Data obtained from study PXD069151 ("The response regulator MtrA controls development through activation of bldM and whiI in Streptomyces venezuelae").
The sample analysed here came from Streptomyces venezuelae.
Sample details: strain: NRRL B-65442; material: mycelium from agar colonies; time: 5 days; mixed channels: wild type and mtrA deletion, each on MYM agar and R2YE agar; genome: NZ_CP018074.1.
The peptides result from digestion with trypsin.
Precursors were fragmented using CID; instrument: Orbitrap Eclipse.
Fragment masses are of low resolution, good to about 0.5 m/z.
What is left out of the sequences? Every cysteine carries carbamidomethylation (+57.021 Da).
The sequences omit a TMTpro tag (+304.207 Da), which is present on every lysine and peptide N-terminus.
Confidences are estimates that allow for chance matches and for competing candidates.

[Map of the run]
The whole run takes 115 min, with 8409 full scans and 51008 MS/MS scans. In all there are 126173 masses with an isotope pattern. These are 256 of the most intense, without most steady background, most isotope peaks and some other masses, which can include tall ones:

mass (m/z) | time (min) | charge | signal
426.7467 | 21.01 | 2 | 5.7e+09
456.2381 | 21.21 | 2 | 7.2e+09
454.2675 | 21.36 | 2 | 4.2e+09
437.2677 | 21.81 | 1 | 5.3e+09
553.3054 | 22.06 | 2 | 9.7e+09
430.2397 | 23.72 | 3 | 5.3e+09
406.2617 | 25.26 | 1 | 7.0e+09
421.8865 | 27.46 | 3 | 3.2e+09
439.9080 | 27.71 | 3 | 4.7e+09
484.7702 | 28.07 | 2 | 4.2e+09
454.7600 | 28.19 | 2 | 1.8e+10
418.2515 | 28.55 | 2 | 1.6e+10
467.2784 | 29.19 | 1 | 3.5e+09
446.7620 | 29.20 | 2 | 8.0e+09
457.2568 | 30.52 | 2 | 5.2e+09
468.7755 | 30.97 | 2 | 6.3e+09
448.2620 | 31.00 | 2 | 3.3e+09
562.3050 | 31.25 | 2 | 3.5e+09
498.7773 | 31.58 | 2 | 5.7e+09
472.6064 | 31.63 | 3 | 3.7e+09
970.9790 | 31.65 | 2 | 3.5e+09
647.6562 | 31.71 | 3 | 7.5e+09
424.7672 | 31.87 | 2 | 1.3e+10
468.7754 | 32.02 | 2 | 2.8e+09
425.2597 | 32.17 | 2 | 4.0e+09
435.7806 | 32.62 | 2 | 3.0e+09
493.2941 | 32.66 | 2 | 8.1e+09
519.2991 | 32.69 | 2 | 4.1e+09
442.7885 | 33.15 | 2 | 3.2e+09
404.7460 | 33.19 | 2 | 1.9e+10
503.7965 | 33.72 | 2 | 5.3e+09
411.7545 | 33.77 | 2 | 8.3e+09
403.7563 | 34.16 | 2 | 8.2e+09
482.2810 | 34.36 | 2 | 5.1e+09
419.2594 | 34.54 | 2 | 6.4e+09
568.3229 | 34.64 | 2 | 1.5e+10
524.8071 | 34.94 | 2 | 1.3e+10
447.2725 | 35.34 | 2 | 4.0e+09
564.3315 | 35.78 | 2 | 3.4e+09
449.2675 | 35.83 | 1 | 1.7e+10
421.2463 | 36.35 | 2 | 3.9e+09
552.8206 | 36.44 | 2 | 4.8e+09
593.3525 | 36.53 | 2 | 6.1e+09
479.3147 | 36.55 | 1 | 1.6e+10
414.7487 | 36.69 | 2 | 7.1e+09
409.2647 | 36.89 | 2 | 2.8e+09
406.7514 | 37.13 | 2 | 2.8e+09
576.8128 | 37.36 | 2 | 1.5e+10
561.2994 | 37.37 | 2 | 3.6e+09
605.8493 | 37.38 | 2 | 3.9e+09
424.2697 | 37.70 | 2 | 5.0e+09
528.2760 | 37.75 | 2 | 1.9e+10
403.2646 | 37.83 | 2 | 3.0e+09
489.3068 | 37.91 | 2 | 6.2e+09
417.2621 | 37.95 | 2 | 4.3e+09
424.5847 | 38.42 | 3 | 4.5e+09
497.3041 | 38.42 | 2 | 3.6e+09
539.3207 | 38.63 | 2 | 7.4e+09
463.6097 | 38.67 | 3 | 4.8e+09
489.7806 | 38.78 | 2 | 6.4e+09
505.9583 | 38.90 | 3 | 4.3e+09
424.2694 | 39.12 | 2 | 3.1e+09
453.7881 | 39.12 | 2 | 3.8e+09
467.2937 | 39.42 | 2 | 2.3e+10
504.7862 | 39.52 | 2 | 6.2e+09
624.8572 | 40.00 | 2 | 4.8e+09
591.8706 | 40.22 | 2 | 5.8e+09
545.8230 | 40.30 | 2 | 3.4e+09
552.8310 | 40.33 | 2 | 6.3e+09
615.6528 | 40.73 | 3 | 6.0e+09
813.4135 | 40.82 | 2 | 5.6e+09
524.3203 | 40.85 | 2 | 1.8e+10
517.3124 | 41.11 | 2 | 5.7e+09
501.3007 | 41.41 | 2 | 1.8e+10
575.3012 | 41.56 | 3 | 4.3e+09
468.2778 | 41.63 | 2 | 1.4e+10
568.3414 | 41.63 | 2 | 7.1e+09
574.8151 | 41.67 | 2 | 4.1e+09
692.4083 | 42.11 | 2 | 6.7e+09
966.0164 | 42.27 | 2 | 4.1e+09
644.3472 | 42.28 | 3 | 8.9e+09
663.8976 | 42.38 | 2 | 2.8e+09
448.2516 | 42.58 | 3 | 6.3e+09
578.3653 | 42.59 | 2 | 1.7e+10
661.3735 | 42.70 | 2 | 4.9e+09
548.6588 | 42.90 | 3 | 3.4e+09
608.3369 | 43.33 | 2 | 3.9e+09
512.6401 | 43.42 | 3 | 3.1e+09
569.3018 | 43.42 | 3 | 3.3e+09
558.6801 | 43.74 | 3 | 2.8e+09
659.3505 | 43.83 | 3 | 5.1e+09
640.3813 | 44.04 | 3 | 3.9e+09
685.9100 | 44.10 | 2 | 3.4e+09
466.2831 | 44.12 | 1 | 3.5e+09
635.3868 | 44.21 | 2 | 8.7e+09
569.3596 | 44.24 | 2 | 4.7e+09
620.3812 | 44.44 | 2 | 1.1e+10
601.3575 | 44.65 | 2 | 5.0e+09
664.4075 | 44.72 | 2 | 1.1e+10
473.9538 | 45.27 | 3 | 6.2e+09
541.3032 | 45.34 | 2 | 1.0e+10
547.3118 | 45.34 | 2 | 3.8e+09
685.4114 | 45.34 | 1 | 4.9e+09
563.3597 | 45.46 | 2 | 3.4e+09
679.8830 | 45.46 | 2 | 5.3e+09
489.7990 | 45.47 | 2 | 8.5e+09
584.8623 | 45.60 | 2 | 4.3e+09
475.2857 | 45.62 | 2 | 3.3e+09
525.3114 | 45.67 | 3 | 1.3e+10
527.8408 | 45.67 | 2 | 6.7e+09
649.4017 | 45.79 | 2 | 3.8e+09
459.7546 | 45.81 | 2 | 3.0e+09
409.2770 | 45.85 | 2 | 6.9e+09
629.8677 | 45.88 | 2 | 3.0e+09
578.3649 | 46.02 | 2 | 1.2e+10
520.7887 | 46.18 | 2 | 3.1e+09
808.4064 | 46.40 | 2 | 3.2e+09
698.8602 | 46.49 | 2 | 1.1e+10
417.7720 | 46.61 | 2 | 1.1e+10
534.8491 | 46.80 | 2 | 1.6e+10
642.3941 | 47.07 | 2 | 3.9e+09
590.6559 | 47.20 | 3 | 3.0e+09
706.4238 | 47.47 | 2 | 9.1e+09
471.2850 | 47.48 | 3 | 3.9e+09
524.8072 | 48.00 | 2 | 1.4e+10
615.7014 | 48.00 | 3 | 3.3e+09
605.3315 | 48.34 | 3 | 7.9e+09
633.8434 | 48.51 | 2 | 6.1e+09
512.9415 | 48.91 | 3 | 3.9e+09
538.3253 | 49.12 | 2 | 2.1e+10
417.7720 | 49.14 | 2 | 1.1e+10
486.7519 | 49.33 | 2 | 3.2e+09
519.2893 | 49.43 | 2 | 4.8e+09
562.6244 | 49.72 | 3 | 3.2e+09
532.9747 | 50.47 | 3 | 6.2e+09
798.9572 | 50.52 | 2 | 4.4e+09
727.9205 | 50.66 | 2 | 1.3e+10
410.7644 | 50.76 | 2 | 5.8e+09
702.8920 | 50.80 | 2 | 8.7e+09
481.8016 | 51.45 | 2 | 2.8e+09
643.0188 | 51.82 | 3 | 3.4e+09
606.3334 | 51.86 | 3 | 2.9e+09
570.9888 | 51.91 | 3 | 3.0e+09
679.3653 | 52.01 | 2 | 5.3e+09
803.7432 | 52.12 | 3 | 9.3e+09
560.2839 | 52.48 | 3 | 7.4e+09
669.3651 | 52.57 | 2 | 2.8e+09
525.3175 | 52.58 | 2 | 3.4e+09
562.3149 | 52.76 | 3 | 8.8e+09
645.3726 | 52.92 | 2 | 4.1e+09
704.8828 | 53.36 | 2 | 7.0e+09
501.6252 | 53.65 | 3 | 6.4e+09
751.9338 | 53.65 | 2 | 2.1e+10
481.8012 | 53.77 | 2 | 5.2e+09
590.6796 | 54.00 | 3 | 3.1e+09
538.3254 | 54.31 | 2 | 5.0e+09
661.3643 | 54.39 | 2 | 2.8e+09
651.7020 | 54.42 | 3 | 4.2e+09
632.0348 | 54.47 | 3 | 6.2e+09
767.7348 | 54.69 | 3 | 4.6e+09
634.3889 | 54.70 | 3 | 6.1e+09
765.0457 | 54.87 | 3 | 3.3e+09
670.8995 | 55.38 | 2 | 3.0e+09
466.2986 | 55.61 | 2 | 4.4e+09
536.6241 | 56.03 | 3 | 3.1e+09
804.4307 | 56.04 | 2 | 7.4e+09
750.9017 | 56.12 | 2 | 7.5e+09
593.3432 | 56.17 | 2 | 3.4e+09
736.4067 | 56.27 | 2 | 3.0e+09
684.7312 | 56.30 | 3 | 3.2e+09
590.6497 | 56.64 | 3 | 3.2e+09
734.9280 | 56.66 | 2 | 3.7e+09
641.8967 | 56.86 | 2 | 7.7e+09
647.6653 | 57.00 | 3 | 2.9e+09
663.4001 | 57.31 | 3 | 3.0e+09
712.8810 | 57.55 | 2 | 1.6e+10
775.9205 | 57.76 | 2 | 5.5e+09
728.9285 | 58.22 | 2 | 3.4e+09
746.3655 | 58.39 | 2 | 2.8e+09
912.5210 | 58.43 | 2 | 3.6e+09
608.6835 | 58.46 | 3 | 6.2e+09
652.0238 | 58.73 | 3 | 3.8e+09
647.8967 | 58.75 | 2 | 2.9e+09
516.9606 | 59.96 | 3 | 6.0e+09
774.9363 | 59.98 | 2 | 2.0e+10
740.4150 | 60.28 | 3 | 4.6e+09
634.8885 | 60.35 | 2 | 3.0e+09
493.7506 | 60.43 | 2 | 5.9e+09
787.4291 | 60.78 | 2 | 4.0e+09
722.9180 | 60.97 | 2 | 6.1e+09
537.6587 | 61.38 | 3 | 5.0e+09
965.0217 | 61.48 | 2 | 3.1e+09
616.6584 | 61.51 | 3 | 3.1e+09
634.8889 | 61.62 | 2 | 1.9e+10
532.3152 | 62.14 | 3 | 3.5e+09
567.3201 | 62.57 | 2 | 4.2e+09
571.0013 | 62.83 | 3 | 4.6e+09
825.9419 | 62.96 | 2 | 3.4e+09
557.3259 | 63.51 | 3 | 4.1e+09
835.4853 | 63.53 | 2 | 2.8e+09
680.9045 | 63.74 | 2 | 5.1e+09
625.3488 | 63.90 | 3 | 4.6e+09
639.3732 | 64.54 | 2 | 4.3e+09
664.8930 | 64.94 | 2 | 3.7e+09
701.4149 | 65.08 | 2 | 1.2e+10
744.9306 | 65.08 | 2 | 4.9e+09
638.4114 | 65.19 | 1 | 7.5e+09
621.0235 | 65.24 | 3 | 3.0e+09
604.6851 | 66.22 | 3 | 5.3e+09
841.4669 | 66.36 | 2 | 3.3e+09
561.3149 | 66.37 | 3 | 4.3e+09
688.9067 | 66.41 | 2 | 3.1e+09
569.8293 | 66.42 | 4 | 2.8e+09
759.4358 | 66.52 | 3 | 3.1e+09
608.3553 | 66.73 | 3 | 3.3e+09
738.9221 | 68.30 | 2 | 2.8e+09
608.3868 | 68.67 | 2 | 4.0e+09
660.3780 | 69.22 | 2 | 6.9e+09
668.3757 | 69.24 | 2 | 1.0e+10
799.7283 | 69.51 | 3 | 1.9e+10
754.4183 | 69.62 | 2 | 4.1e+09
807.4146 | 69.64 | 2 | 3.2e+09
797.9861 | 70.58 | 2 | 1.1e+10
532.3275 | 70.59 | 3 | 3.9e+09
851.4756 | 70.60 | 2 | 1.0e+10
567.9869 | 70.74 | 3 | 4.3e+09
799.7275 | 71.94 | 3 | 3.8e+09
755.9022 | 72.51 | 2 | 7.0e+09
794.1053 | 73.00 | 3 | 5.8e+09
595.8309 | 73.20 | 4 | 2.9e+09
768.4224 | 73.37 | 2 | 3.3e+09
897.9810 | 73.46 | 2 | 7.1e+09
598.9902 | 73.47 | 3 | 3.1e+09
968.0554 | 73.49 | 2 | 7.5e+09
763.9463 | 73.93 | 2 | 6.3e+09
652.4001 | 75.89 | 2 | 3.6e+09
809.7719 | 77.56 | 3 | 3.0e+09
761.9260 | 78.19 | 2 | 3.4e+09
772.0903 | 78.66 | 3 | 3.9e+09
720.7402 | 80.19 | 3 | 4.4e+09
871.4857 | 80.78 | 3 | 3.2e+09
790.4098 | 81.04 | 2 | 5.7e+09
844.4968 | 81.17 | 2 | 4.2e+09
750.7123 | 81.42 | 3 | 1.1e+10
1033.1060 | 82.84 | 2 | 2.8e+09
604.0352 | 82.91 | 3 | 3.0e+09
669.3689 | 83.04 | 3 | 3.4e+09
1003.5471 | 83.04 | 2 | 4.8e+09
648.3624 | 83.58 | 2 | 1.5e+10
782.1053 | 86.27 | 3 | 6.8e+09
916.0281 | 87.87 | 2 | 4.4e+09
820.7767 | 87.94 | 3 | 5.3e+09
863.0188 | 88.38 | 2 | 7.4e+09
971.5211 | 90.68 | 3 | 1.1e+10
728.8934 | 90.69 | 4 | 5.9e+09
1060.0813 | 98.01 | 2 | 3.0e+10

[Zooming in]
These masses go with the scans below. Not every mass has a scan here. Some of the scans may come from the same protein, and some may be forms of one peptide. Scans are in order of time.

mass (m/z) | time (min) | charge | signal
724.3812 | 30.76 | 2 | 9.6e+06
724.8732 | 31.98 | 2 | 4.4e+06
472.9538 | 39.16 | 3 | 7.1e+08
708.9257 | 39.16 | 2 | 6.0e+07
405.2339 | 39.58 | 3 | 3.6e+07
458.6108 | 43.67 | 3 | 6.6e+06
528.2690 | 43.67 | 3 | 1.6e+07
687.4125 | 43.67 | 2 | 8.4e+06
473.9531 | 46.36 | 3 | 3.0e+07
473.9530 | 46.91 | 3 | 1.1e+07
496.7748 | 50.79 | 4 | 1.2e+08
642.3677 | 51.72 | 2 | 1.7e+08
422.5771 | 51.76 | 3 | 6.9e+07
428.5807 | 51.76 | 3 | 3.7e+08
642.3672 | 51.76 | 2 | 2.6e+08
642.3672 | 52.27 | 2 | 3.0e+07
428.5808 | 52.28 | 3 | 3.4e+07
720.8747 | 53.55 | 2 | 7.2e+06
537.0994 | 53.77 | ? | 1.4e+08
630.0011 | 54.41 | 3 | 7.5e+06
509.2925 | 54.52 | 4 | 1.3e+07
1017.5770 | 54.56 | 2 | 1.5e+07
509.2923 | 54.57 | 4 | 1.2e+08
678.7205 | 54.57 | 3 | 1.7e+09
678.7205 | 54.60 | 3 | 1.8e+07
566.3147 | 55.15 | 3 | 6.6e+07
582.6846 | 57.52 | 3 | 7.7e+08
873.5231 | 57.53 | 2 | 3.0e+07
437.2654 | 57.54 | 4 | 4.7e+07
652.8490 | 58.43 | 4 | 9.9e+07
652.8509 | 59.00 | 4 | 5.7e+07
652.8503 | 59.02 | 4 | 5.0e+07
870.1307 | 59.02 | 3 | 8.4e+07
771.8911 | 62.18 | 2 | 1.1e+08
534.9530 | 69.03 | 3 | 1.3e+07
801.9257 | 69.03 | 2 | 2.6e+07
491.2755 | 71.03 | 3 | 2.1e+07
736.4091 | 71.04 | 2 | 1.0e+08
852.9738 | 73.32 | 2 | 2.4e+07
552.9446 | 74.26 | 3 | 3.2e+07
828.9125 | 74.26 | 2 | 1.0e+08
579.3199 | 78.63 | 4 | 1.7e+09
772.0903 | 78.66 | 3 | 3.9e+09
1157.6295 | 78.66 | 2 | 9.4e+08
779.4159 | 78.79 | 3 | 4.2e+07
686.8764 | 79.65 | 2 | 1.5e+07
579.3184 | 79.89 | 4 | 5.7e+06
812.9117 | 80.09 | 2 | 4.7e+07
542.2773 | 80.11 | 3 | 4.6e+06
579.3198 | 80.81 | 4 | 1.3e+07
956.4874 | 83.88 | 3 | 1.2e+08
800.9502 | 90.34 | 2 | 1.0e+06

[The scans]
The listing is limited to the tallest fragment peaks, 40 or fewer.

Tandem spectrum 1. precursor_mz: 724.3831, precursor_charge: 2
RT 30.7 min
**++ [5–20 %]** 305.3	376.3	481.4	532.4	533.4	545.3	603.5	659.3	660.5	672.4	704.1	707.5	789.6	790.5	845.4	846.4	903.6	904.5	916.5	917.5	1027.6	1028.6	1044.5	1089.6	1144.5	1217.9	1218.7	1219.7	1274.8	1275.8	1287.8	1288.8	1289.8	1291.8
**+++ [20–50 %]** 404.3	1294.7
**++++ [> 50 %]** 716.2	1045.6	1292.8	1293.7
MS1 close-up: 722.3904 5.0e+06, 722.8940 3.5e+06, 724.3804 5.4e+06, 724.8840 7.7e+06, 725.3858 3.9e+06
Ranked matches: {"VQAGENGGAQGR": "99%"}
From: ATP-dependent Clp protease ATP-binding subunit ClpX (clpX, A0A5P2D7X7)
Labelled peaks:
404.3: b1
789.6: b5
1044.5: y11
660.5: b4
532.4: b2
603.5: b3
376.3: a1
845.4: y9
1027.6: y11-NH3
916.5: y10
545.3: y6
659.3: y7
903.6: b6

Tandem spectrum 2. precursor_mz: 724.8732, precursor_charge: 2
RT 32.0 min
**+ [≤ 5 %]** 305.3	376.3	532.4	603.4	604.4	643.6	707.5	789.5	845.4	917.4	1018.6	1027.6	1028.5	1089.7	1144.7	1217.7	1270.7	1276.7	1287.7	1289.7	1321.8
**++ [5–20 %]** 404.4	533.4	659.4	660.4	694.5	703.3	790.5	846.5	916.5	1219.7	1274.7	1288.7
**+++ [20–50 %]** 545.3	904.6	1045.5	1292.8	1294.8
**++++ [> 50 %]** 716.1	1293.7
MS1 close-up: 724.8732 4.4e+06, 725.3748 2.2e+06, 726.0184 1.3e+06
Against scan 1, the neutral mass is about 0.98 Da heavier. Shared peaks include that scan's b1, b2, b3 and y6.
Ranked matches: {"VQAGEN(+0.98)GGAQGR": "65%", "none of these": "35%"}
From: ATP-dependent Clp protease ATP-binding subunit ClpX (clpX, A0A5P2D7X7), if the peptide is right
Labelled peaks:
716.1: precursor-H2O++
545.3: y6
904.6: b6
1045.5: y11
404.4: b1
846.5: y9
1274.7: b11
1089.7: b9
376.3: a1
532.4: b2
603.4: b3
1217.7: b10
1028.5: y11-NH3
1018.6: b8
1027.6: y11-H2O
643.6: b4-NH3

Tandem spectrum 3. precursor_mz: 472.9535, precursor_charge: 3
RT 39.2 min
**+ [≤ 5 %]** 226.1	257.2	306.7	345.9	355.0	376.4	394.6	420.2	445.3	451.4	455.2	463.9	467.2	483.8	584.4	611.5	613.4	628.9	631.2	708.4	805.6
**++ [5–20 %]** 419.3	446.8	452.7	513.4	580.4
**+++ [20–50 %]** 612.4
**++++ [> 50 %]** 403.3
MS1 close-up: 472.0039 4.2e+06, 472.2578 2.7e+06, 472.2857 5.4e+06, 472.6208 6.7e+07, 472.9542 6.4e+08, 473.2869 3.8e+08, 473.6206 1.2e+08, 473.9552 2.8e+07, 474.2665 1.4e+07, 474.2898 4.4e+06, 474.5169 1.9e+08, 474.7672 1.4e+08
Ranked matches: {"AHVPQEK": "99%"}
From: Transcriptional regulator (DEJ46_32650, A0A5P2B0H7)
Labelled peaks:
403.3: y4++
612.4: b3
452.7: y5++
513.4: b2
580.4: y2
419.3: b5++
451.4: y1
306.7: b3++
613.4: b3 isotope
805.6: y4
483.8: b6++
226.1: y1++
584.4: a3
376.4: b1
708.4: y3

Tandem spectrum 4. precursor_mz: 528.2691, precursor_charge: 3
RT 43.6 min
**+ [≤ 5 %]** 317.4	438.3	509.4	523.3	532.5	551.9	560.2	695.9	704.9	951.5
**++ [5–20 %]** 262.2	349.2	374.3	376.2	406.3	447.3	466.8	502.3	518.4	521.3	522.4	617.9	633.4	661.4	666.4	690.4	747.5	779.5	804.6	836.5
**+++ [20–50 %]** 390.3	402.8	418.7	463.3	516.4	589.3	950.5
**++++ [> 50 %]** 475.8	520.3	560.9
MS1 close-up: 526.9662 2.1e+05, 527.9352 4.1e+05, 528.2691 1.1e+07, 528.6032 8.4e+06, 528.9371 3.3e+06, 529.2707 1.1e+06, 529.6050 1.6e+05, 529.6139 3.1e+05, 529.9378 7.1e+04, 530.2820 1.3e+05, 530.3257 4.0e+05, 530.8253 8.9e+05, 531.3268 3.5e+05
Ranked matches: {"GSCGIGGGIGGGSSR": "99%"}
From: Keratin, type I cytoskeletal 16 (KRT16, P08779, Homo sapiens) (or a close relative), a common contaminant
Labelled peaks:
520.3: y6
475.8: b8++
560.9: b10++
463.3: y5
950.5: b8
589.3: b11++
402.8: y10++
390.3: b5++
418.7: b6++
617.9: b12++
779.5: b5
804.6: y10
447.3: b7++
522.4: precursor-H2O+++
661.4: b13++
406.3: y4
747.5: y9
666.4: b4
690.4: y8
349.2: y3
466.8: b8-H2O++
633.4: y7
374.3: y9++
502.3: y6-H2O
262.2: y2
836.5: b6
521.3: y6 isotope
704.9: b14++
532.5: b9++
951.5: b8 isotope
695.9: b14-H2O++
317.4: y7++
438.3: b7-H2O++
551.9: b10-H2O++

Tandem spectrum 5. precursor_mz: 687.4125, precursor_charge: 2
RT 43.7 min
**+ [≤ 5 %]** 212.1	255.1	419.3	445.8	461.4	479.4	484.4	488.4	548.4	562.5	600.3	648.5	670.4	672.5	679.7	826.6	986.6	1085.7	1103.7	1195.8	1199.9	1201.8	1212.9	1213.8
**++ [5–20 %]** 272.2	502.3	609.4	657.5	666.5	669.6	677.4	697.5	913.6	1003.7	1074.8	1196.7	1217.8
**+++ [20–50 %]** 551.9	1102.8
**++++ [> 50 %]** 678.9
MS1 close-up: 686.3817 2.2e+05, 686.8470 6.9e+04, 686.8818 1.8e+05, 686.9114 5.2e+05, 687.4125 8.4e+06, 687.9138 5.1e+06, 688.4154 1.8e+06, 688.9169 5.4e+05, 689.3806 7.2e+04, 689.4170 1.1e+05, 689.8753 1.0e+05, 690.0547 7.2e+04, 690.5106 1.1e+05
Ranked matches: {"RSENVLVPR": "99%"}
From: Hydroxyacid dehydrogenase (DEJ46_29245, A0A5P2AYE0)
Labelled peaks:
1102.8: b7
551.9: b7++
697.5: y6
913.6: y8
677.4: b3
502.3: b6++
1003.7: b6
1074.8: a7
272.2: y2
461.4: b1
255.1: y2-NH3
1199.9: b8
1085.7: b7-NH3
548.4: b2
1103.7: b7 isotope
986.6: b6-NH3

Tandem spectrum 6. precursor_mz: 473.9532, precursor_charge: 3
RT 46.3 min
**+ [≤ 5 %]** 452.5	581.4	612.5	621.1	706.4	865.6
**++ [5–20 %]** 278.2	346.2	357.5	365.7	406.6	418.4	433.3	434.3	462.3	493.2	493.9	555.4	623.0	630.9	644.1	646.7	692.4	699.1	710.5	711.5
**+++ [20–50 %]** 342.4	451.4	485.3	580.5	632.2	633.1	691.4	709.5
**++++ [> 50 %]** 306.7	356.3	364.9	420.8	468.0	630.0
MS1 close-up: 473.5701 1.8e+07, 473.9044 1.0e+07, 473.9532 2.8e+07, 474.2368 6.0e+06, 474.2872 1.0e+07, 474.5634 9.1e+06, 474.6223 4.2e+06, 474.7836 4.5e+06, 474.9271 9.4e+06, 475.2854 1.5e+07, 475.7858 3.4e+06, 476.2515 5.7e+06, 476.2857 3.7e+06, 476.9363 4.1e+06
Ranked matches: {"LHGVEEK": "99%"}
From: Transcriptional regulator (DEJ46_32650, A0A5P2B0H7)
Labelled peaks:
420.8: b5++
356.3: b4++
468.0: precursor-H2O+++
306.7: b3++
709.5: y3
580.5: y2
451.4: y1
485.3: b6++
555.4: b2
278.2: b2++
418.4: b1
710.5: y3 isotope
434.3: y1-NH3
452.5: y1 isotope
865.6: y5
612.5: b3
581.4: y2 isotope

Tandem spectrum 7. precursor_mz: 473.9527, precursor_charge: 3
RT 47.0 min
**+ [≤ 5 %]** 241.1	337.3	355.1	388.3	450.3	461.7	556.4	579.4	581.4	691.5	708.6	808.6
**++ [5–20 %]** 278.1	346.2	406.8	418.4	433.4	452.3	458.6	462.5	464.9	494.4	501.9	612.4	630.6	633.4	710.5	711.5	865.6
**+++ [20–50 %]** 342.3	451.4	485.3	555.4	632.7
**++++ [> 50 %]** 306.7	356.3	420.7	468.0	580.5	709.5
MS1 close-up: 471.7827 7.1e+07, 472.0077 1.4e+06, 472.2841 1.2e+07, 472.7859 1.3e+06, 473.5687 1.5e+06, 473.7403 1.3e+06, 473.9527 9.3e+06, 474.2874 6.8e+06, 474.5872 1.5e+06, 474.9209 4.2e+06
The same precursor as scan 6. Shared peaks include scan 6's b3++, b4++, b5++, b6++, y1, y2, y3 and y5.
Ranked matches: {"LHGVEEK": "99%"}
From: Transcriptional regulator (DEJ46_32650, A0A5P2B0H7)
Labelled peaks:
420.7: b5++
356.3: b4++
306.7: b3++
468.0: precursor-H2O+++
709.5: y3
580.5: y2
451.4: y1
485.3: b6++
555.4: b2
278.1: b2++
418.4: b1
501.9: y6++
865.6: y5
452.3: y1 isotope
711.5: b4
612.4: b3
710.5: y3 isotope
691.5: y3-H2O
808.6: y4
581.4: y2 isotope
556.4: b2 isotope

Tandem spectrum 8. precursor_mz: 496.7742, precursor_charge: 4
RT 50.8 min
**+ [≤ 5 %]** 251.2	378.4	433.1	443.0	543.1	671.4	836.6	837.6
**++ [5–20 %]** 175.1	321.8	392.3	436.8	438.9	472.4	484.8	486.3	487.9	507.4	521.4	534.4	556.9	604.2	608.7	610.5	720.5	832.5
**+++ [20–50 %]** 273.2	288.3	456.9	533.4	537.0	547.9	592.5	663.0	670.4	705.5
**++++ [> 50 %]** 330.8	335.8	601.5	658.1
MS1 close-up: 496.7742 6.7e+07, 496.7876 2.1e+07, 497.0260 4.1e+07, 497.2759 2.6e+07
Ranked matches: {"VEHIETVPDDTLRR": "99%"}
From: Amidohydrolase (DEJ46_31975, A0A5P2AZH2)
Labelled peaks:
601.5: y10++
335.8: b3++
330.8: y5++
658.1: y11++
537.0: y9++
273.2: y4++
670.4: b3
456.9: b5++
663.0: b9++
533.4: b2
547.9: b7-H2O++
592.5: y10-H2O++
392.3: b4++
720.5: b10++
484.8: y12+++
436.8: y7++
556.9: b7++
507.4: b6++
604.2: b13+++
486.3: y8++
175.1: y1
534.4: b2 isotope
671.4: b3 isotope

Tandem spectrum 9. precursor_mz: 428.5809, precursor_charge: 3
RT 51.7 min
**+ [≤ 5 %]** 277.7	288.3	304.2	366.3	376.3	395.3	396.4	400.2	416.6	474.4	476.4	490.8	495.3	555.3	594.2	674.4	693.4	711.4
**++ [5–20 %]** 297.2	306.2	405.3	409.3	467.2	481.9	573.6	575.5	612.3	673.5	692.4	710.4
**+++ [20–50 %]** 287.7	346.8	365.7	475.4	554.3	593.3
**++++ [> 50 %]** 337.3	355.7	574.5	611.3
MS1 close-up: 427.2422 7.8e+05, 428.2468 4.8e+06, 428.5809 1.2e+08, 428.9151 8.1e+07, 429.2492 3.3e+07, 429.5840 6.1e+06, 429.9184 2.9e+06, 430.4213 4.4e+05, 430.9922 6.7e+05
Ranked matches: {"AVVVGSYER": "99%"}
From: Transcriptional regulator (DEJ46_32650, A0A5P2B0H7)
Labelled peaks:
337.3: b4++
574.5: b3
611.3: y5
355.7: y6++
365.7: b5++
475.4: b2
593.3: y5-H2O
554.3: y4
692.4: y6-H2O
306.2: y5++
710.4: y6
409.3: b6++
673.5: b4
467.2: y3
612.3: y5 isotope
575.5: b3 isotope
297.2: y5-H2O++
481.9: b7-H2O++
405.3: y7++
304.2: y2
396.4: y7-H2O++
594.2: y5-H2O isotope
490.8: b7++
711.4: y6 isotope
476.4: b2 isotope
693.4: y6-H2O isotope
674.4: b4 isotope

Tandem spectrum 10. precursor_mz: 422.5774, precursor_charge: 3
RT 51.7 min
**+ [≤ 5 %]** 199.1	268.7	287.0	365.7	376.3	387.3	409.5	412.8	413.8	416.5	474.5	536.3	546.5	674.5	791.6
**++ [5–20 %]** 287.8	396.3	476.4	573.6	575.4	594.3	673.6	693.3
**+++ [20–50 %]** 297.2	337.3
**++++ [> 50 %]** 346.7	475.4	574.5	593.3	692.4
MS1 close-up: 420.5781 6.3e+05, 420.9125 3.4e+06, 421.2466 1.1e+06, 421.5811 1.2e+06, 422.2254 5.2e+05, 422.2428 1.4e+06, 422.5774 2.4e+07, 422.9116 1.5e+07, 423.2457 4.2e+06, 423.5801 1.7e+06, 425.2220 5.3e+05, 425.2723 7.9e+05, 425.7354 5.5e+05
Compared with scan 9, the neutral mass is about 18.01 Da lighter. Recurring here: scan 9's b2, b3, b4, b4++ and b5++. Shifted by that mass, divided by the ion's charge: that scan's y4 to 536.3, y5 to 593.3, y5++ to 297.2, y6 to 692.4, y6++ to 346.7.
Ranked matches: {"AVVVGS(-18.01)YER": "55%", "AVVVGSYE(-18.01)R": "30%", "none of these": "15%"}
The peaks do not settle the modification site.
From: Transcriptional regulator (DEJ46_32650, A0A5P2B0H7)
Labelled peaks, assuming the first:
574.5: b3
346.7: y6++
593.3: y5
475.4: b2
692.4: y6
337.3: b4++
297.2: y5++
287.8: b3++
396.3: y7++
575.4: b3 isotope
594.3: y5 isotope
693.3: y6 isotope
673.6: b4
476.4: b2 isotope
268.7: y4++
376.3: b1
365.7: b5++
674.5: b4 isotope
536.3: y4
791.6: y7

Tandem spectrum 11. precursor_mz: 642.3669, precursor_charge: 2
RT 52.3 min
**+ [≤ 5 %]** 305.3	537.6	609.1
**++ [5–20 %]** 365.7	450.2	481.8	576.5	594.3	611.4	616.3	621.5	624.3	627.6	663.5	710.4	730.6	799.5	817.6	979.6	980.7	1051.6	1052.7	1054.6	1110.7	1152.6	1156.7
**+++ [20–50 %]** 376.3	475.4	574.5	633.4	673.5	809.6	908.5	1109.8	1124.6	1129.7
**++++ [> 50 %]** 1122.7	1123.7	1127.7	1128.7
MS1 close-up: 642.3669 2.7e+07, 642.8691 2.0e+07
The same neutral mass as scan 9, at another charge. Recurring here: scan 9's b2, b3, b4, y5 and y6.
Ranked matches: {"AVVVGSYER": "99%"}
From: Transcriptional regulator (DEJ46_32650, A0A5P2B0H7)
Labelled peaks:
1109.8: b8
908.5: y8
633.4: precursor-H2O++
574.5: b3
673.5: b4
376.3: b1
809.6: y7
475.4: b2
611.4: y5
710.4: y6
817.6: b6
799.5: b6-H2O
730.6: b5
594.3: y5-NH3
1110.7: b8 isotope

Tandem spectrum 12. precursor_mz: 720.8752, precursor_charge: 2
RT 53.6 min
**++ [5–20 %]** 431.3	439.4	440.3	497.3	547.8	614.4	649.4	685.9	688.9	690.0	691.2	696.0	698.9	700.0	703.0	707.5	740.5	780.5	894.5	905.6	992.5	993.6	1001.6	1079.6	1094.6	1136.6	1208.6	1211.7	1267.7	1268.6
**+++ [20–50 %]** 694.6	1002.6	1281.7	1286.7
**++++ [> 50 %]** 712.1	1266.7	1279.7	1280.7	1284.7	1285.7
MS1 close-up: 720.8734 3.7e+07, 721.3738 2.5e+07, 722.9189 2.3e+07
Ranked matches: {"GSSLMNVTGDR": "50%", "GSSIMNVTGDR": "50%"}
These differ only by I and L, which have the same mass.
From: Peptidase C69 (DEJ48_30560, A0A5P2C435)
Labelled peaks, assuming the first:
712.1: precursor-H2O++
1266.7: b10
993.6: b7
1079.6: y10
894.5: b6
780.5: b5
1094.6: b8
649.4: b4
905.6: y8
992.5: y9
1267.7: b10 isotope

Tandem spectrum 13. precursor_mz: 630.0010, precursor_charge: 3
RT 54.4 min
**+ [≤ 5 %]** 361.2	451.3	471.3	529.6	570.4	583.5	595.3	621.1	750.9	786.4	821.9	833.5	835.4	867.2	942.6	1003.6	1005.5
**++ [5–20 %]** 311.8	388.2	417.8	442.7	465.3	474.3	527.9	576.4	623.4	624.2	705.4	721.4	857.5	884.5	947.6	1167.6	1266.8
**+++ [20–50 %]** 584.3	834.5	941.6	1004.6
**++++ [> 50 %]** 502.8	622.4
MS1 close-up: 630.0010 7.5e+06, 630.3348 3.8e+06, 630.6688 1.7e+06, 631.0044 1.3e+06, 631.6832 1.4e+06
Ranked matches: {"EAAEELGYVPHAAAR": "99%"}
From: LacI family transcriptional regulator (DEJ50_03765, A0A5P2CW16)
Labelled peaks:
622.4: y6
502.8: b7++
1004.6: b7
834.5: b5
941.6: y9
584.3: b8++
474.3: b6++
311.8: y6++
721.4: y7
1266.8: b9
417.8: b5++
527.9: y10++
623.4: y6 isotope
884.5: y8
947.6: b6
705.4: b4
1167.6: b8
388.2: y4
624.2: precursor-H2O+++
442.7: y8++
857.5: b14++
576.4: b3
821.9: b13++
942.6: y9 isotope
471.3: y9++
1005.5: b7 isotope
835.4: b5 isotope
583.5: y11-H2O++
786.4: b12++
361.2: y7++
750.9: b11++

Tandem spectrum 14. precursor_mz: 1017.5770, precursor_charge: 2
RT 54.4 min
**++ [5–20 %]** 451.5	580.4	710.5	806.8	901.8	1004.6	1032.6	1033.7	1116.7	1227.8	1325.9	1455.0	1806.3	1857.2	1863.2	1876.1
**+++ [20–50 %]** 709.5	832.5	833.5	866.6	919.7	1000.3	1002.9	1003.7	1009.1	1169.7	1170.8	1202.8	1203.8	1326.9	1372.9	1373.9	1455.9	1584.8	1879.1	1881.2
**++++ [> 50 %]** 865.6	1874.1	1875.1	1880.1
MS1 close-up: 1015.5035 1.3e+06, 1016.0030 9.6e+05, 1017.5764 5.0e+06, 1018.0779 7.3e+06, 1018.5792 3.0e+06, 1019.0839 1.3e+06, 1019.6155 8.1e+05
Against scan 6, the neutral mass is about 614.30 Da heavier. Shared peaks include scan 6's y1, y2, y3 and y5. Shifted by that mass: scan 6's b1 to 1032.6 (b7 here), b2 to 1169.7 (b8 here).
Ranked matches: {"TQQGLSLHGVEEK": "99%"}
From: Transcriptional regulator (DEJ46_32650, A0A5P2B0H7)
Labelled peaks:
865.6: y5
1002.9: y6
866.6: y5 isotope
832.5: b5
919.7: b6
709.5: y3
1169.7: b8
1202.8: y8
1372.9: y10
833.5: b5 isotope
1325.9: b10
580.4: y2
1455.0: b11
451.5: y1
1032.6: b7

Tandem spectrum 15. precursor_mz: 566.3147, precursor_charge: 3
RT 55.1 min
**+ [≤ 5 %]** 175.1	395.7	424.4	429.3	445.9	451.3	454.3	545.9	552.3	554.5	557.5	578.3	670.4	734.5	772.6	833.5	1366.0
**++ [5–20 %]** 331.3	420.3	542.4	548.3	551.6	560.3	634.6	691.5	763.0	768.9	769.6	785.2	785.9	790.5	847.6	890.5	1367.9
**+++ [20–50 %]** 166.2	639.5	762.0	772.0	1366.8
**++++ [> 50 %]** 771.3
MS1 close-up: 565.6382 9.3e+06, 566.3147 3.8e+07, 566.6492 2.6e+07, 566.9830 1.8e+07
Ranked matches: {"DGTLVGYQLDRR": "99%"}
From: Peptidase C69 (DEJ48_30560, A0A5P2C435)
Labelled peaks:
1366.8: b10
639.5: y11++
166.2: y2++
762.0: b11++
691.5: b4
551.6: y9-H2O++
847.6: b6
331.3: y2
790.5: b5
420.3: b1
890.5: y7-NH3
1367.9: b10 isotope
542.4: y4-NH3
578.3: b3
670.4: y5-NH3
175.1: y1
772.6: b5-H2O
429.3: y3-NH3
454.3: y7++
833.5: y6-NH3
424.4: b6++

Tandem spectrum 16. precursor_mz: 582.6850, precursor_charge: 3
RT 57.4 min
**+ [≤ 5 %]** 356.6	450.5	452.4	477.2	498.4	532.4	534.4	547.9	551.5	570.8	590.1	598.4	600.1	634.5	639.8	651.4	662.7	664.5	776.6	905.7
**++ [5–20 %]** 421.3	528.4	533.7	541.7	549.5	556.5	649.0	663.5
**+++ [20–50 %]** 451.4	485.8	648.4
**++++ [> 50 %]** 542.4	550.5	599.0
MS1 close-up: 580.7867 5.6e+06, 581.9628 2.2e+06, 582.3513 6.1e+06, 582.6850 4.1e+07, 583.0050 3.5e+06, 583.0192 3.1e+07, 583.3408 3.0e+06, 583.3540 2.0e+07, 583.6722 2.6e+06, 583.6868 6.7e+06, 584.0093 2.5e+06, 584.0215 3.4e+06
Ranked matches: {"VHNGEELIVK": "99%"}
From: Protease (DEJ46_13375, A0A5P2AP36)
Labelled peaks:
542.4: b7++
599.0: b8++
550.5: y2
648.4: b9++
451.4: y1
485.8: b6++
663.5: y3
421.3: b5++
776.6: y4
551.5: y2 isotope
452.4: y1 isotope
664.5: y3 isotope
905.7: y5

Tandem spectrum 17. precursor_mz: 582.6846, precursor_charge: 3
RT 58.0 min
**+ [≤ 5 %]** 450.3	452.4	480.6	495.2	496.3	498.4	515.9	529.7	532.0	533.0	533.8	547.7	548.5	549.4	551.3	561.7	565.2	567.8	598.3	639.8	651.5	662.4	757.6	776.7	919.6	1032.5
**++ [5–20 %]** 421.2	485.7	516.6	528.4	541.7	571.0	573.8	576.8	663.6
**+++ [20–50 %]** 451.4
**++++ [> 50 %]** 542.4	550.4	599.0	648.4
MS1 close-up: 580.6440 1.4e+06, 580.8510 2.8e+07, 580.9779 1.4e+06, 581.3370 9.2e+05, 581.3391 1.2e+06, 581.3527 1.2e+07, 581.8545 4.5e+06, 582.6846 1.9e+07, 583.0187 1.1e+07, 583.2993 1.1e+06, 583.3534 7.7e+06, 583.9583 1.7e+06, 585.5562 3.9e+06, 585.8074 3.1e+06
Same precursor as scan 16. The peaks in common include scan 16's b6++, b7++, b8++, b9++, y1, y2, y3 and y4.
Ranked matches: {"VHNGEELIVK": "99%"}
From: Protease (DEJ46_13375, A0A5P2AP36)
Labelled peaks:
542.4: b7++
599.0: b8++
550.4: y2
648.4: b9++
451.4: y1
485.7: b6++
663.6: y3
421.2: b5++
776.7: y4
551.3: y2 isotope
452.4: y1 isotope

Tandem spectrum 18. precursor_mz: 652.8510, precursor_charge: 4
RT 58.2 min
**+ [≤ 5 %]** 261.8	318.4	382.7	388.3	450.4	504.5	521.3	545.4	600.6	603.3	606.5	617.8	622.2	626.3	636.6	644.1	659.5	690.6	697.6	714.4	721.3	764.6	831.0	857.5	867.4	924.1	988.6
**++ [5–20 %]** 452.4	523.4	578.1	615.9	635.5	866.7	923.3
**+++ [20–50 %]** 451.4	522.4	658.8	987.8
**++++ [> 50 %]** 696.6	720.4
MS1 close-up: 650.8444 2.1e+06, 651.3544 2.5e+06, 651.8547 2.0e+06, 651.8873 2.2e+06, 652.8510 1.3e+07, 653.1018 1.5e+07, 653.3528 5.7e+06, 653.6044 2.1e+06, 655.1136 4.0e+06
Ranked matches: {"VQAGEN(+0.98)GGAQGRDDAIELAK": "70%", "none of these": "30%"}
From: ATP-dependent Clp protease ATP-binding subunit ClpX (clpX, A0A5P2D7X7), if the peptide is right
Labelled peaks:
696.6: y10++
451.4: y1
522.4: y2
987.8: b17++
866.7: b15++
923.3: b16++
452.4: y1 isotope
635.5: y3
523.4: y2 isotope
764.6: y4
318.4: y3++
831.0: b14++
636.6: y3 isotope

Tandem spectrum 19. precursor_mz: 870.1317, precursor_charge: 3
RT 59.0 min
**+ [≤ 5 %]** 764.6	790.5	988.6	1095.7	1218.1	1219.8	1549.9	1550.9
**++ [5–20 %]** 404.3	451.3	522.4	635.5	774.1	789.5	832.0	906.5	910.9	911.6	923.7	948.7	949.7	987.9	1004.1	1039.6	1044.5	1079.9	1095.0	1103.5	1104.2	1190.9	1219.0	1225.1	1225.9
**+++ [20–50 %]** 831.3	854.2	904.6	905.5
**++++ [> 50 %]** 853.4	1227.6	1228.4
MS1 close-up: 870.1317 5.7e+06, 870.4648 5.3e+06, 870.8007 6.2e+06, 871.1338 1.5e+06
Ranked matches: {"VQAGEN(+0.98)GGAQGRDDAIELAK": "85%", "none of these": "15%"}
From: ATP-dependent Clp protease ATP-binding subunit ClpX (clpX, A0A5P2D7X7)
Labelled peaks:
853.4: y14++
904.6: b6
831.3: b14++
905.5: b6 isotope
948.7: y6
910.9: y15++
987.9: b17++
1079.9: b19++
949.7: y6 isotope
404.3: b1
789.5: b5
635.5: y3
522.4: y2
451.3: y1
764.6: y4

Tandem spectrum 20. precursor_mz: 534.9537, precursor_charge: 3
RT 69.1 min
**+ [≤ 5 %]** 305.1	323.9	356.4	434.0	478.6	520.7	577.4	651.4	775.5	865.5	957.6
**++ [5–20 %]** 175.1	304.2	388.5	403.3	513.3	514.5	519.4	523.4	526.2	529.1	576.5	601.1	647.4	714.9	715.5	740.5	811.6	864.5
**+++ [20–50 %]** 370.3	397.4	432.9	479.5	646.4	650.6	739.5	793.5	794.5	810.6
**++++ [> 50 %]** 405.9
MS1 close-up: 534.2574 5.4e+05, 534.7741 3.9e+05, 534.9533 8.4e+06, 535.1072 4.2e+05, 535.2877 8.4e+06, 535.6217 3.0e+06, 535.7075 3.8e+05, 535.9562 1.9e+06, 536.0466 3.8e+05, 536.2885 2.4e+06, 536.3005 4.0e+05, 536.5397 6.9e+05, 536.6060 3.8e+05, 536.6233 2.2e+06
Ranked matches: {"TLGYAFDQVER": "99%"}
From: Peptidase (DEJ46_07040, A0A5P2AMV1)
Labelled peaks:
405.9: b5++
479.5: b6++
397.4: y6++
793.5: y6
646.4: y5
810.6: b5
650.6: b9++
739.5: b4
432.9: y7++
370.3: b4++
794.5: y6 isotope
576.5: b3
304.2: y2
714.9: b10++
811.6: b5 isotope
647.4: y5 isotope
403.3: y3
514.5: y8++
740.5: b4 isotope
601.1: b8++
864.5: y7
529.1: precursor-H2O+++
513.3: y4-H2O
175.1: y1
519.4: b2
775.5: y6-H2O
865.5: y7 isotope
323.9: y5++
577.4: b3 isotope
957.6: b6

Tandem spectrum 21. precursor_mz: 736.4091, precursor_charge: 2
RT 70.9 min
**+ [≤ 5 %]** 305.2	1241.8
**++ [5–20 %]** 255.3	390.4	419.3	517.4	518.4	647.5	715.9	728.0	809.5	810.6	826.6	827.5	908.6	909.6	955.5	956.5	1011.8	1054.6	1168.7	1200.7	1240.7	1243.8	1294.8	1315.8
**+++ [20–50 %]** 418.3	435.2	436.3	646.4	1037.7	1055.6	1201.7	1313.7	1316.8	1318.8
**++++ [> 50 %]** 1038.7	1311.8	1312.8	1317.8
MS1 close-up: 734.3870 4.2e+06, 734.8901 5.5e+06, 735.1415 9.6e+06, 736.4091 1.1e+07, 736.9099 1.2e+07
Ranked matches: {"LVEYVEYPR": "99%"}
From: CTP synthase (pyrG, A0A5P2CJ94)
Labelled peaks:
435.2: y3
418.3: b1
1037.7: b6
646.4: b3
826.6: y6
517.4: b2
1200.7: b7
955.5: y7
1054.6: y8
390.4: a1
419.3: b1 isotope
908.6: b5
255.3: y2-NH3
809.5: b4

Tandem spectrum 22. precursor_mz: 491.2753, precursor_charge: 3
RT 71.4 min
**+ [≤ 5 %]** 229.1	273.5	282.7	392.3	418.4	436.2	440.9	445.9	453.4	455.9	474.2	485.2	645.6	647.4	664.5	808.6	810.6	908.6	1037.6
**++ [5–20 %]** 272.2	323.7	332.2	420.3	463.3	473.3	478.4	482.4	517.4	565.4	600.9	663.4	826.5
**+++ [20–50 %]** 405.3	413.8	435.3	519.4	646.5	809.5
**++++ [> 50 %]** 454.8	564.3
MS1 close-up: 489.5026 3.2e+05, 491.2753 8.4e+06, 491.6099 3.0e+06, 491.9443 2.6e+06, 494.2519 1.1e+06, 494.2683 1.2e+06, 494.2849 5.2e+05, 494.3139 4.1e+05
Same neutral mass as scan 21, at another charge. Shared peaks include scan 21's b1, b2, b3, b4, b5, b6, y3 and y6.
Ranked matches: {"LVEYVEYPR": "99%"}
From: CTP synthase (pyrG, A0A5P2CJ94)
Labelled peaks:
454.8: b5++
564.3: y4
435.3: y3
519.4: b6++
405.3: b4++
809.5: b4
646.5: b3
413.8: y6++
332.2: y5++
663.4: y5
517.4: b2
272.2: y2
478.4: y7++
565.4: y4 isotope
826.5: y6
600.9: b7++
418.4: b1
810.6: b4 isotope
908.6: b5
647.4: b3 isotope
445.9: b5-H2O++
282.7: y4++
436.2: y3 isotope
664.5: y5 isotope
1037.6: b6

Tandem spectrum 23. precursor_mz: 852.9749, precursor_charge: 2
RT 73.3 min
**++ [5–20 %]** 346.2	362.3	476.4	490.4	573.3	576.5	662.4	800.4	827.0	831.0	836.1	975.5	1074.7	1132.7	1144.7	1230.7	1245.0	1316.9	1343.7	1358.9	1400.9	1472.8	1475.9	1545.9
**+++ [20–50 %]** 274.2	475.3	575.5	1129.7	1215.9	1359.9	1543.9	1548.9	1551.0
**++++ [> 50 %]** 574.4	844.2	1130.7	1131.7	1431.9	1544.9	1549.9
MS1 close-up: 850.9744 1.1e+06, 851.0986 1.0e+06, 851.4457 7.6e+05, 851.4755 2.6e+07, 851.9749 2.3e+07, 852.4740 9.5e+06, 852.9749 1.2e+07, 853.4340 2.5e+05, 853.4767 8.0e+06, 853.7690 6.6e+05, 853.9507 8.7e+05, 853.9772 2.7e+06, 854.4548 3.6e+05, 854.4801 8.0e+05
Ranked matches: {"GQATAELVLEDVR": "99%"}
From: Acyl-CoA dehydrogenase (DEJ47_07225, A0A5P2B8E8)
Labelled peaks:
1431.9: b11
844.2: precursor-H2O++
274.2: y2
1215.9: y11
1316.9: b10
1343.7: y12
1074.7: b8
362.3: b1
1144.7: y10
975.5: b7
662.4: b4
490.4: b2

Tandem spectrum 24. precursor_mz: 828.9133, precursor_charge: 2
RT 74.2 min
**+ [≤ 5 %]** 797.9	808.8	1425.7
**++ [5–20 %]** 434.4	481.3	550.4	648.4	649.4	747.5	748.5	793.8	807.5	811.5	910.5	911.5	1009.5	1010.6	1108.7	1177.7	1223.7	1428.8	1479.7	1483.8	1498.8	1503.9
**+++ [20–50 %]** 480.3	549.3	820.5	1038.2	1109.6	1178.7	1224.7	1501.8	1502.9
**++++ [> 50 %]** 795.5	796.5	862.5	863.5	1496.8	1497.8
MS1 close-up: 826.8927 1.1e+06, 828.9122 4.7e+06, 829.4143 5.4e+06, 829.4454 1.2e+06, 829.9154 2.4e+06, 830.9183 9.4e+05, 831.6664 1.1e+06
Ranked matches: {"EDVVDWEGTFR": "99%"}
From: 5,10-methylene tetrahydromethanopterin reductase (DEJ46_08295, A0A5P2AMN4)
Labelled peaks:
862.5: b5
795.5: y6
863.5: b5 isotope
549.3: b2
480.3: y4
1177.7: b7
747.5: b4
1108.7: y9
648.4: b3
550.4: b2 isotope
1223.7: y10
481.3: y4 isotope
910.5: y7
434.4: b1
748.5: b4 isotope
649.4: b3 isotope
911.5: y7 isotope
1009.5: y8

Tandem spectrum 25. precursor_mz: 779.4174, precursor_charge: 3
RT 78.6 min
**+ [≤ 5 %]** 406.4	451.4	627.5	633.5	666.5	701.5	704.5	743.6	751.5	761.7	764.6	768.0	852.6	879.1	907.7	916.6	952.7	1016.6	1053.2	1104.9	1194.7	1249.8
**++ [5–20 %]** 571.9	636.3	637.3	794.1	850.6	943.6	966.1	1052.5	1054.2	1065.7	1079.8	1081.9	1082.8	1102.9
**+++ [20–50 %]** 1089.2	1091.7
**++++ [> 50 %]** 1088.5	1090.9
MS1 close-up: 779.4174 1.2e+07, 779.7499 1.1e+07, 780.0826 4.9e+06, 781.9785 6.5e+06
Ranked matches: unidentified

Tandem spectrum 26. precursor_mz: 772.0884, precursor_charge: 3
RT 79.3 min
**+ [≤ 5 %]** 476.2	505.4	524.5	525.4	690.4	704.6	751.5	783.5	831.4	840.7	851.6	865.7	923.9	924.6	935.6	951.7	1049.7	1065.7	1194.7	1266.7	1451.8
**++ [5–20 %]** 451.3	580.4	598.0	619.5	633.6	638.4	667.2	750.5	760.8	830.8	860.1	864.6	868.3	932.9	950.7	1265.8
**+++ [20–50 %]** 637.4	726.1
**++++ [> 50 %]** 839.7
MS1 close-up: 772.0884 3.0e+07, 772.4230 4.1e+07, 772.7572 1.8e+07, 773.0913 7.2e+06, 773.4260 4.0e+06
Ranked matches: {"TVQAFVDEANANLGEK": "99%"}
From: Elongation factor Ts (tsf, A0A5P2AMX8)
Labelled peaks:
839.7: b13++
726.1: b11++
637.4: y3
451.3: y1
864.6: y5
580.4: y2
633.6: b9++ or b3
932.9: b15++
868.3: b14++
598.0: b8++
638.4: y3 isotope
950.7: b6
750.5: y4
1265.8: b9
619.5: y3-H2O
1049.7: y7
935.6: y6
704.6: b4
951.7: b6 isotope
751.5: y4 isotope
851.6: b5
690.4: b10++
865.7: y5 isotope
1065.7: b7
1194.7: b8
1266.7: b9 isotope
505.4: b2

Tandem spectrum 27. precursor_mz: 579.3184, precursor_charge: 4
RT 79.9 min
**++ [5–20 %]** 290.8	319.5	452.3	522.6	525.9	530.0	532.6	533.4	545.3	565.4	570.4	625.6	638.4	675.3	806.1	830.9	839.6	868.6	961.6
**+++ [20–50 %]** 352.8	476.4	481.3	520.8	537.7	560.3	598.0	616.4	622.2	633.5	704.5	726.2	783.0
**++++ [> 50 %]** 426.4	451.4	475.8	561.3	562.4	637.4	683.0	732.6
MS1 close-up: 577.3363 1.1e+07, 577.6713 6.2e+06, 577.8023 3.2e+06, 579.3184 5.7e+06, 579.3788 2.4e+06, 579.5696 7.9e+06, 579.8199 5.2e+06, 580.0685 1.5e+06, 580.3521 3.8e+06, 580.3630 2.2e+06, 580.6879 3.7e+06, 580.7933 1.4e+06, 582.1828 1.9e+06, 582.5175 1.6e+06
The same neutral mass as scan 26, in a different charge state. Recurring here: that scan's b4, b8++, b11++, b13++, y1 and y3.
Ranked matches: {"TVQAFVDEANANLGEK": "99%"}
From: Elongation factor Ts (tsf, A0A5P2AMX8)
Labelled peaks:
561.3: y8++
451.4: y1
683.0: y10++
732.6: y11++
637.4: y3
704.5: b4
783.0: b12++
633.5: b3 or b9++
616.4: b3-NH3 or y9-H2O++
726.2: b11++
598.0: b8++
839.6: b13++
806.1: y12++
625.6: y9++
290.8: y2++
452.3: y1 isotope
319.5: y3++
638.4: y3 isotope

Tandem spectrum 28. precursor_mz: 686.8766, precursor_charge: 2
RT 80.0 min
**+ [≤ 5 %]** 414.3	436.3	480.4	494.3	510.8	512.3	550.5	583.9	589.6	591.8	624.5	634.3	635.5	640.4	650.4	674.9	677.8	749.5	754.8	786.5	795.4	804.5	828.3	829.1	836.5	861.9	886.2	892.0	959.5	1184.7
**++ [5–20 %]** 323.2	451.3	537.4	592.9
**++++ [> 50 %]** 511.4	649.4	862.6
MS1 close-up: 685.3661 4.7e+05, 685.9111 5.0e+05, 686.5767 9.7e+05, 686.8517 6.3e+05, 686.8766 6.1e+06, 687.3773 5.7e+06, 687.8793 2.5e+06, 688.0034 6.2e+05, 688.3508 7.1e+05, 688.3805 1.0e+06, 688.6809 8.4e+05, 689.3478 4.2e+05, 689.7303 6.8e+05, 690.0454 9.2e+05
Ranked matches: {"TMPDLPPQIG": "99%"}
From: Elongation factor Ts (tsf, A0A5P2AMX8)
Labelled peaks:
862.6: b5
511.4: y5
592.9: b8++
537.4: b2
624.5: y6
836.5: y8
749.5: b4
1184.7: b8
959.5: b6
414.3: y4
512.3: y5 isotope

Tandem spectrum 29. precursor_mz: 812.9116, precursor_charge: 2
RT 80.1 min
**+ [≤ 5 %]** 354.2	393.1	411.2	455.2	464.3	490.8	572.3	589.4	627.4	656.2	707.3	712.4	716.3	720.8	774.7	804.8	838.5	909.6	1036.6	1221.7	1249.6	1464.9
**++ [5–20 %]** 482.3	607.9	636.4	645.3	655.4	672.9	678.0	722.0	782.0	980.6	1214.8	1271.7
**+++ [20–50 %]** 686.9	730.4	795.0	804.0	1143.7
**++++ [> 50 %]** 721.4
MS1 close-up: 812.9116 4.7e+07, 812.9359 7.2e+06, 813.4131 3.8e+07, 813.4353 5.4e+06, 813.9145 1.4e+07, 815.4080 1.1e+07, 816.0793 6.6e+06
Ranked matches: {"ALGYEAAYAGTSF": "99%"}
From: Peptidase C69 (DEJ48_30560, A0A5P2C435)
Labelled peaks:
804.0: precursor-H2O++
1143.7: b8
1214.8: b9
980.6: b7
645.3: y6
482.3: y5
1271.7: b10
464.3: y5-H2O
411.2: y4
393.1: y4-H2O
716.3: y7
627.4: y6-H2O
909.6: b6
1249.6: y12
838.5: b5
354.2: y3

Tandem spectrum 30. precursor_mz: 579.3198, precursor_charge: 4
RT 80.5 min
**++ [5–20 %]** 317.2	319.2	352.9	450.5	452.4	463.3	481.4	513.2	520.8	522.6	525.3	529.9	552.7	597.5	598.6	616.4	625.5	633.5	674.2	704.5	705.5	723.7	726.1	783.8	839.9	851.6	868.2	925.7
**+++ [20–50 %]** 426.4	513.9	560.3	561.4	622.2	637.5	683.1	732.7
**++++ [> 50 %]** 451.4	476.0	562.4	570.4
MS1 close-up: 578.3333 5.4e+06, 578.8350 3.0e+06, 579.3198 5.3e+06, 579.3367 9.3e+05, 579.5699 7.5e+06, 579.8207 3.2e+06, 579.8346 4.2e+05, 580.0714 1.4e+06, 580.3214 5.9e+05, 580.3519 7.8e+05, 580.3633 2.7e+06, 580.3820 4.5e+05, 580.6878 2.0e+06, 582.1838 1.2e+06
The same precursor as scan 27. Shared peaks include scan 27's b11++, b13++, y1, y3, y3++, y9++, y10++ and y11++.
Ranked matches: {"TVQAFVDEANANLGEK": "99%"}
From: Elongation factor Ts (tsf, A0A5P2AMX8)
Labelled peaks:
476.0: b6++
451.4: y1
683.1: y10++
637.5: y3
732.7: y11++
839.9: b13++
633.5: b3 or b9++
704.5: b4
352.9: b4++
616.4: b3-NH3 or y9-H2O++
868.2: b14++
625.5: y9++
726.1: b11++
317.2: b3++
319.2: y3++
452.4: y1 isotope
705.5: b4 isotope
851.6: b5
525.3: y7++

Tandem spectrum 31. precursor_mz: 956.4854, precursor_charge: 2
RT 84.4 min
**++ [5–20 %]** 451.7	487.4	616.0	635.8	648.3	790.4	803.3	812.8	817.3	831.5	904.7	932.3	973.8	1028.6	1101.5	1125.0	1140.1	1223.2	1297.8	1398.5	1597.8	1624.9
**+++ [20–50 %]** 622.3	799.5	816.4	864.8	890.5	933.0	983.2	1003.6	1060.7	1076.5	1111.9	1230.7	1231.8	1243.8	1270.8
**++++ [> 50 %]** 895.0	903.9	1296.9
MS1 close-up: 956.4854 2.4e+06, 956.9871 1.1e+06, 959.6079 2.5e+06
Ranked matches: none found

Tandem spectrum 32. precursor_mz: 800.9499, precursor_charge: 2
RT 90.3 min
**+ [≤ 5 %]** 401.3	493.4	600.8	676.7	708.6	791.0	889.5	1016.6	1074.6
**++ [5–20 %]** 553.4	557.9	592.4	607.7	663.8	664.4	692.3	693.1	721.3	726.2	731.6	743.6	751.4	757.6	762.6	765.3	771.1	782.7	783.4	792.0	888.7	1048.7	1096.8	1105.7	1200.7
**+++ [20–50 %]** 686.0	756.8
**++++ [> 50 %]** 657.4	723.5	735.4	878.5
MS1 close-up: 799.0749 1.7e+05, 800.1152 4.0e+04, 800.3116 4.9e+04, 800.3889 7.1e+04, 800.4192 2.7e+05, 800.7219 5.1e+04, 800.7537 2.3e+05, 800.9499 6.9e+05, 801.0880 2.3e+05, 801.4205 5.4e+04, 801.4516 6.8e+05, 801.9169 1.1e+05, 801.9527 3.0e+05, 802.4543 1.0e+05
Ranked matches: {"TM(+15.99)PDLPPQIGVL": "80%", "none of these": "20%"}
From: Elongation factor Ts (tsf, A0A5P2AMX8), if the peptide is right
Labelled peaks:
878.5: b5
723.5: y7
553.4: b2
1048.7: y10
1200.7: b8
765.3: b4
792.0: precursor-H2O++
401.3: y4

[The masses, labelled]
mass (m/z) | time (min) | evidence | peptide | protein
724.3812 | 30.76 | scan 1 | VQAGENGGAQGR | clpX
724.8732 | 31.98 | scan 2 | VQAGEN(+0.98)GGAQGR (uncertain) | clpX, if the peptide is right
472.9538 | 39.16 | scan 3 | AHVPQEK | Transcriptional regulator (A0A5P2B0H7)
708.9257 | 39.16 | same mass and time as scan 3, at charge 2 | AHVPQEK | Transcriptional regulator (A0A5P2B0H7)
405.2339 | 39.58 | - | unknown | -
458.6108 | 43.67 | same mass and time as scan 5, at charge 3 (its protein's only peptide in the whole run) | RSENVLVPR | Hydroxyacid dehydrogenase (A0A5P2AYE0) (rests on one peptide)
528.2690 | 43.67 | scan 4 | GSCGIGGGIGGGSSR | KRT16 of Homo sapiens (or a close relative), a contaminant
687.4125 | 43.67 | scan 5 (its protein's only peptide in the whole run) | RSENVLVPR | Hydroxyacid dehydrogenase (A0A5P2AYE0) (rests on one peptide)
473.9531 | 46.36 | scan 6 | LHGVEEK | Transcriptional regulator (A0A5P2B0H7)
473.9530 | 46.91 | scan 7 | LHGVEEK | Transcriptional regulator (A0A5P2B0H7)
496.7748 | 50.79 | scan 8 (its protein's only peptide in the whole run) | VEHIETVPDDTLRR | Amidohydrolase (A0A5P2AZH2) (rests on one peptide)
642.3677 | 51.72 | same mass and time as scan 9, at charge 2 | AVVVGSYER | Transcriptional regulator (A0A5P2B0H7)
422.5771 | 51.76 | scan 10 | AVVVGS(-18.01)YER (site uncertain) | Transcriptional regulator (A0A5P2B0H7)
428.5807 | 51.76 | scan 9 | AVVVGSYER | Transcriptional regulator (A0A5P2B0H7)
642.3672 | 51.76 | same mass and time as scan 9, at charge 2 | AVVVGSYER | Transcriptional regulator (A0A5P2B0H7)
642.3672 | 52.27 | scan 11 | AVVVGSYER | Transcriptional regulator (A0A5P2B0H7)
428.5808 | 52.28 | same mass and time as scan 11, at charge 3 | AVVVGSYER | Transcriptional regulator (A0A5P2B0H7)
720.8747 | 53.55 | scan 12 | GSSLMNVTGDR (I or L uncertain) | Peptidase C69 (A0A5P2C435)
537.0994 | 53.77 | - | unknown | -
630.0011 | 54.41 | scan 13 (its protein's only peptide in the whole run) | EAAEELGYVPHAAAR | LacI family transcriptional regulator (A0A5P2CW16) (rests on one peptide)
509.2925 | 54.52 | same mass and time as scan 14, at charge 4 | TQQGLSLHGVEEK | Transcriptional regulator (A0A5P2B0H7)
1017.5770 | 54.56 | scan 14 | TQQGLSLHGVEEK | Transcriptional regulator (A0A5P2B0H7)
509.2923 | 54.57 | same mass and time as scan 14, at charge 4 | TQQGLSLHGVEEK | Transcriptional regulator (A0A5P2B0H7)
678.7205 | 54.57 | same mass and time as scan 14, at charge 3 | TQQGLSLHGVEEK | Transcriptional regulator (A0A5P2B0H7)
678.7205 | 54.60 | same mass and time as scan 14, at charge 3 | TQQGLSLHGVEEK | Transcriptional regulator (A0A5P2B0H7)
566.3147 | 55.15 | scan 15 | DGTLVGYQLDRR | Peptidase C69 (A0A5P2C435)
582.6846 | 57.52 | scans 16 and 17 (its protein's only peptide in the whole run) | VHNGEELIVK | Protease (A0A5P2AP36) (rests on one peptide)
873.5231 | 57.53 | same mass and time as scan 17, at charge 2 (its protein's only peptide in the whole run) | VHNGEELIVK | Protease (A0A5P2AP36) (rests on one peptide)
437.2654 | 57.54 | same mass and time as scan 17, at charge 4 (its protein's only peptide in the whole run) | VHNGEELIVK | Protease (A0A5P2AP36) (rests on one peptide)
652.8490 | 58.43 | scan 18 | VQAGEN(+0.98)GGAQGRDDAIELAK (uncertain) | clpX, if the peptide is right
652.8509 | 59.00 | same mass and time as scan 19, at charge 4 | VQAGEN(+0.98)GGAQGRDDAIELAK | clpX
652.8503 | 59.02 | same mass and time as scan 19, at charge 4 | VQAGEN(+0.98)GGAQGRDDAIELAK | clpX
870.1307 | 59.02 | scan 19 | VQAGEN(+0.98)GGAQGRDDAIELAK | clpX
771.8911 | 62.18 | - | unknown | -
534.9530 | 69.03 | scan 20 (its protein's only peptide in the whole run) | TLGYAFDQVER | Peptidase (A0A5P2AMV1) (rests on one peptide)
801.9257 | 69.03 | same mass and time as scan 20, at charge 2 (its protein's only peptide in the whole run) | TLGYAFDQVER | Peptidase (A0A5P2AMV1) (rests on one peptide)
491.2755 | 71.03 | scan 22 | LVEYVEYPR | pyrG
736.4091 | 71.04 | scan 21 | LVEYVEYPR | pyrG
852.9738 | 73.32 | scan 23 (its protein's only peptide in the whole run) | GQATAELVLEDVR | Acyl-CoA dehydrogenase (A0A5P2B8E8) (rests on one peptide)
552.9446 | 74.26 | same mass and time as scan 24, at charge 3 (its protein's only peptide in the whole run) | EDVVDWEGTFR | 5,10-methylene tetrahydromethanopterin reductase (A0A5P2AMN4) (rests on one peptide)
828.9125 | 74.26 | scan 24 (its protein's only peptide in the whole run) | EDVVDWEGTFR | 5,10-methylene tetrahydromethanopterin reductase (A0A5P2AMN4) (rests on one peptide)
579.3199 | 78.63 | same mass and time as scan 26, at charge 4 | TVQAFVDEANANLGEK | tsf
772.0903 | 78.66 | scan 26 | TVQAFVDEANANLGEK | tsf
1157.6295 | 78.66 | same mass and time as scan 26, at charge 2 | TVQAFVDEANANLGEK | tsf
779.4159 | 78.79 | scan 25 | unknown | -
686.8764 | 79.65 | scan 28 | TMPDLPPQIG | tsf
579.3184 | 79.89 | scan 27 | TVQAFVDEANANLGEK | tsf
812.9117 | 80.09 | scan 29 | ALGYEAAYAGTSF | Peptidase C69 (A0A5P2C435)
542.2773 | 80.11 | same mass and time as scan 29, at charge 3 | ALGYEAAYAGTSF | Peptidase C69 (A0A5P2C435)
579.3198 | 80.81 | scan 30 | TVQAFVDEANANLGEK | tsf
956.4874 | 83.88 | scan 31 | unknown | -
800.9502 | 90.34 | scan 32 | TM(+15.99)PDLPPQIGVL (uncertain) | tsf, if the peptide is right

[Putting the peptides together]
- Scans 1 and 19: 2 peptides of ATP-dependent Clp protease ATP-binding subunit ClpX (clpX, A0A5P2D7X7). These scans cover residues 96-115 of its 428 residues. Scans 2 and 18 may belong here too.
- Scans 3, 6, 7, 9, 10, 11 and 14: 4 peptides of Transcriptional regulator (DEJ46_32650, A0A5P2B0H7). These scans cover residues 18-30, 37-45 and 93-99 of its 166 residues.
- Scans 12, 15 and 29: 3 peptides of Peptidase C69 (DEJ48_30560, A0A5P2C435). These scans cover residues 281-293, 305-315 and 341-352 of its 508 residues.
- Scans 26, 27, 28 and 30: 2 peptides of Elongation factor Ts (tsf, A0A5P2AMX8). These scans cover residues 123-138 and 159-168 of its 278 residues. Scan 32 may belong here too.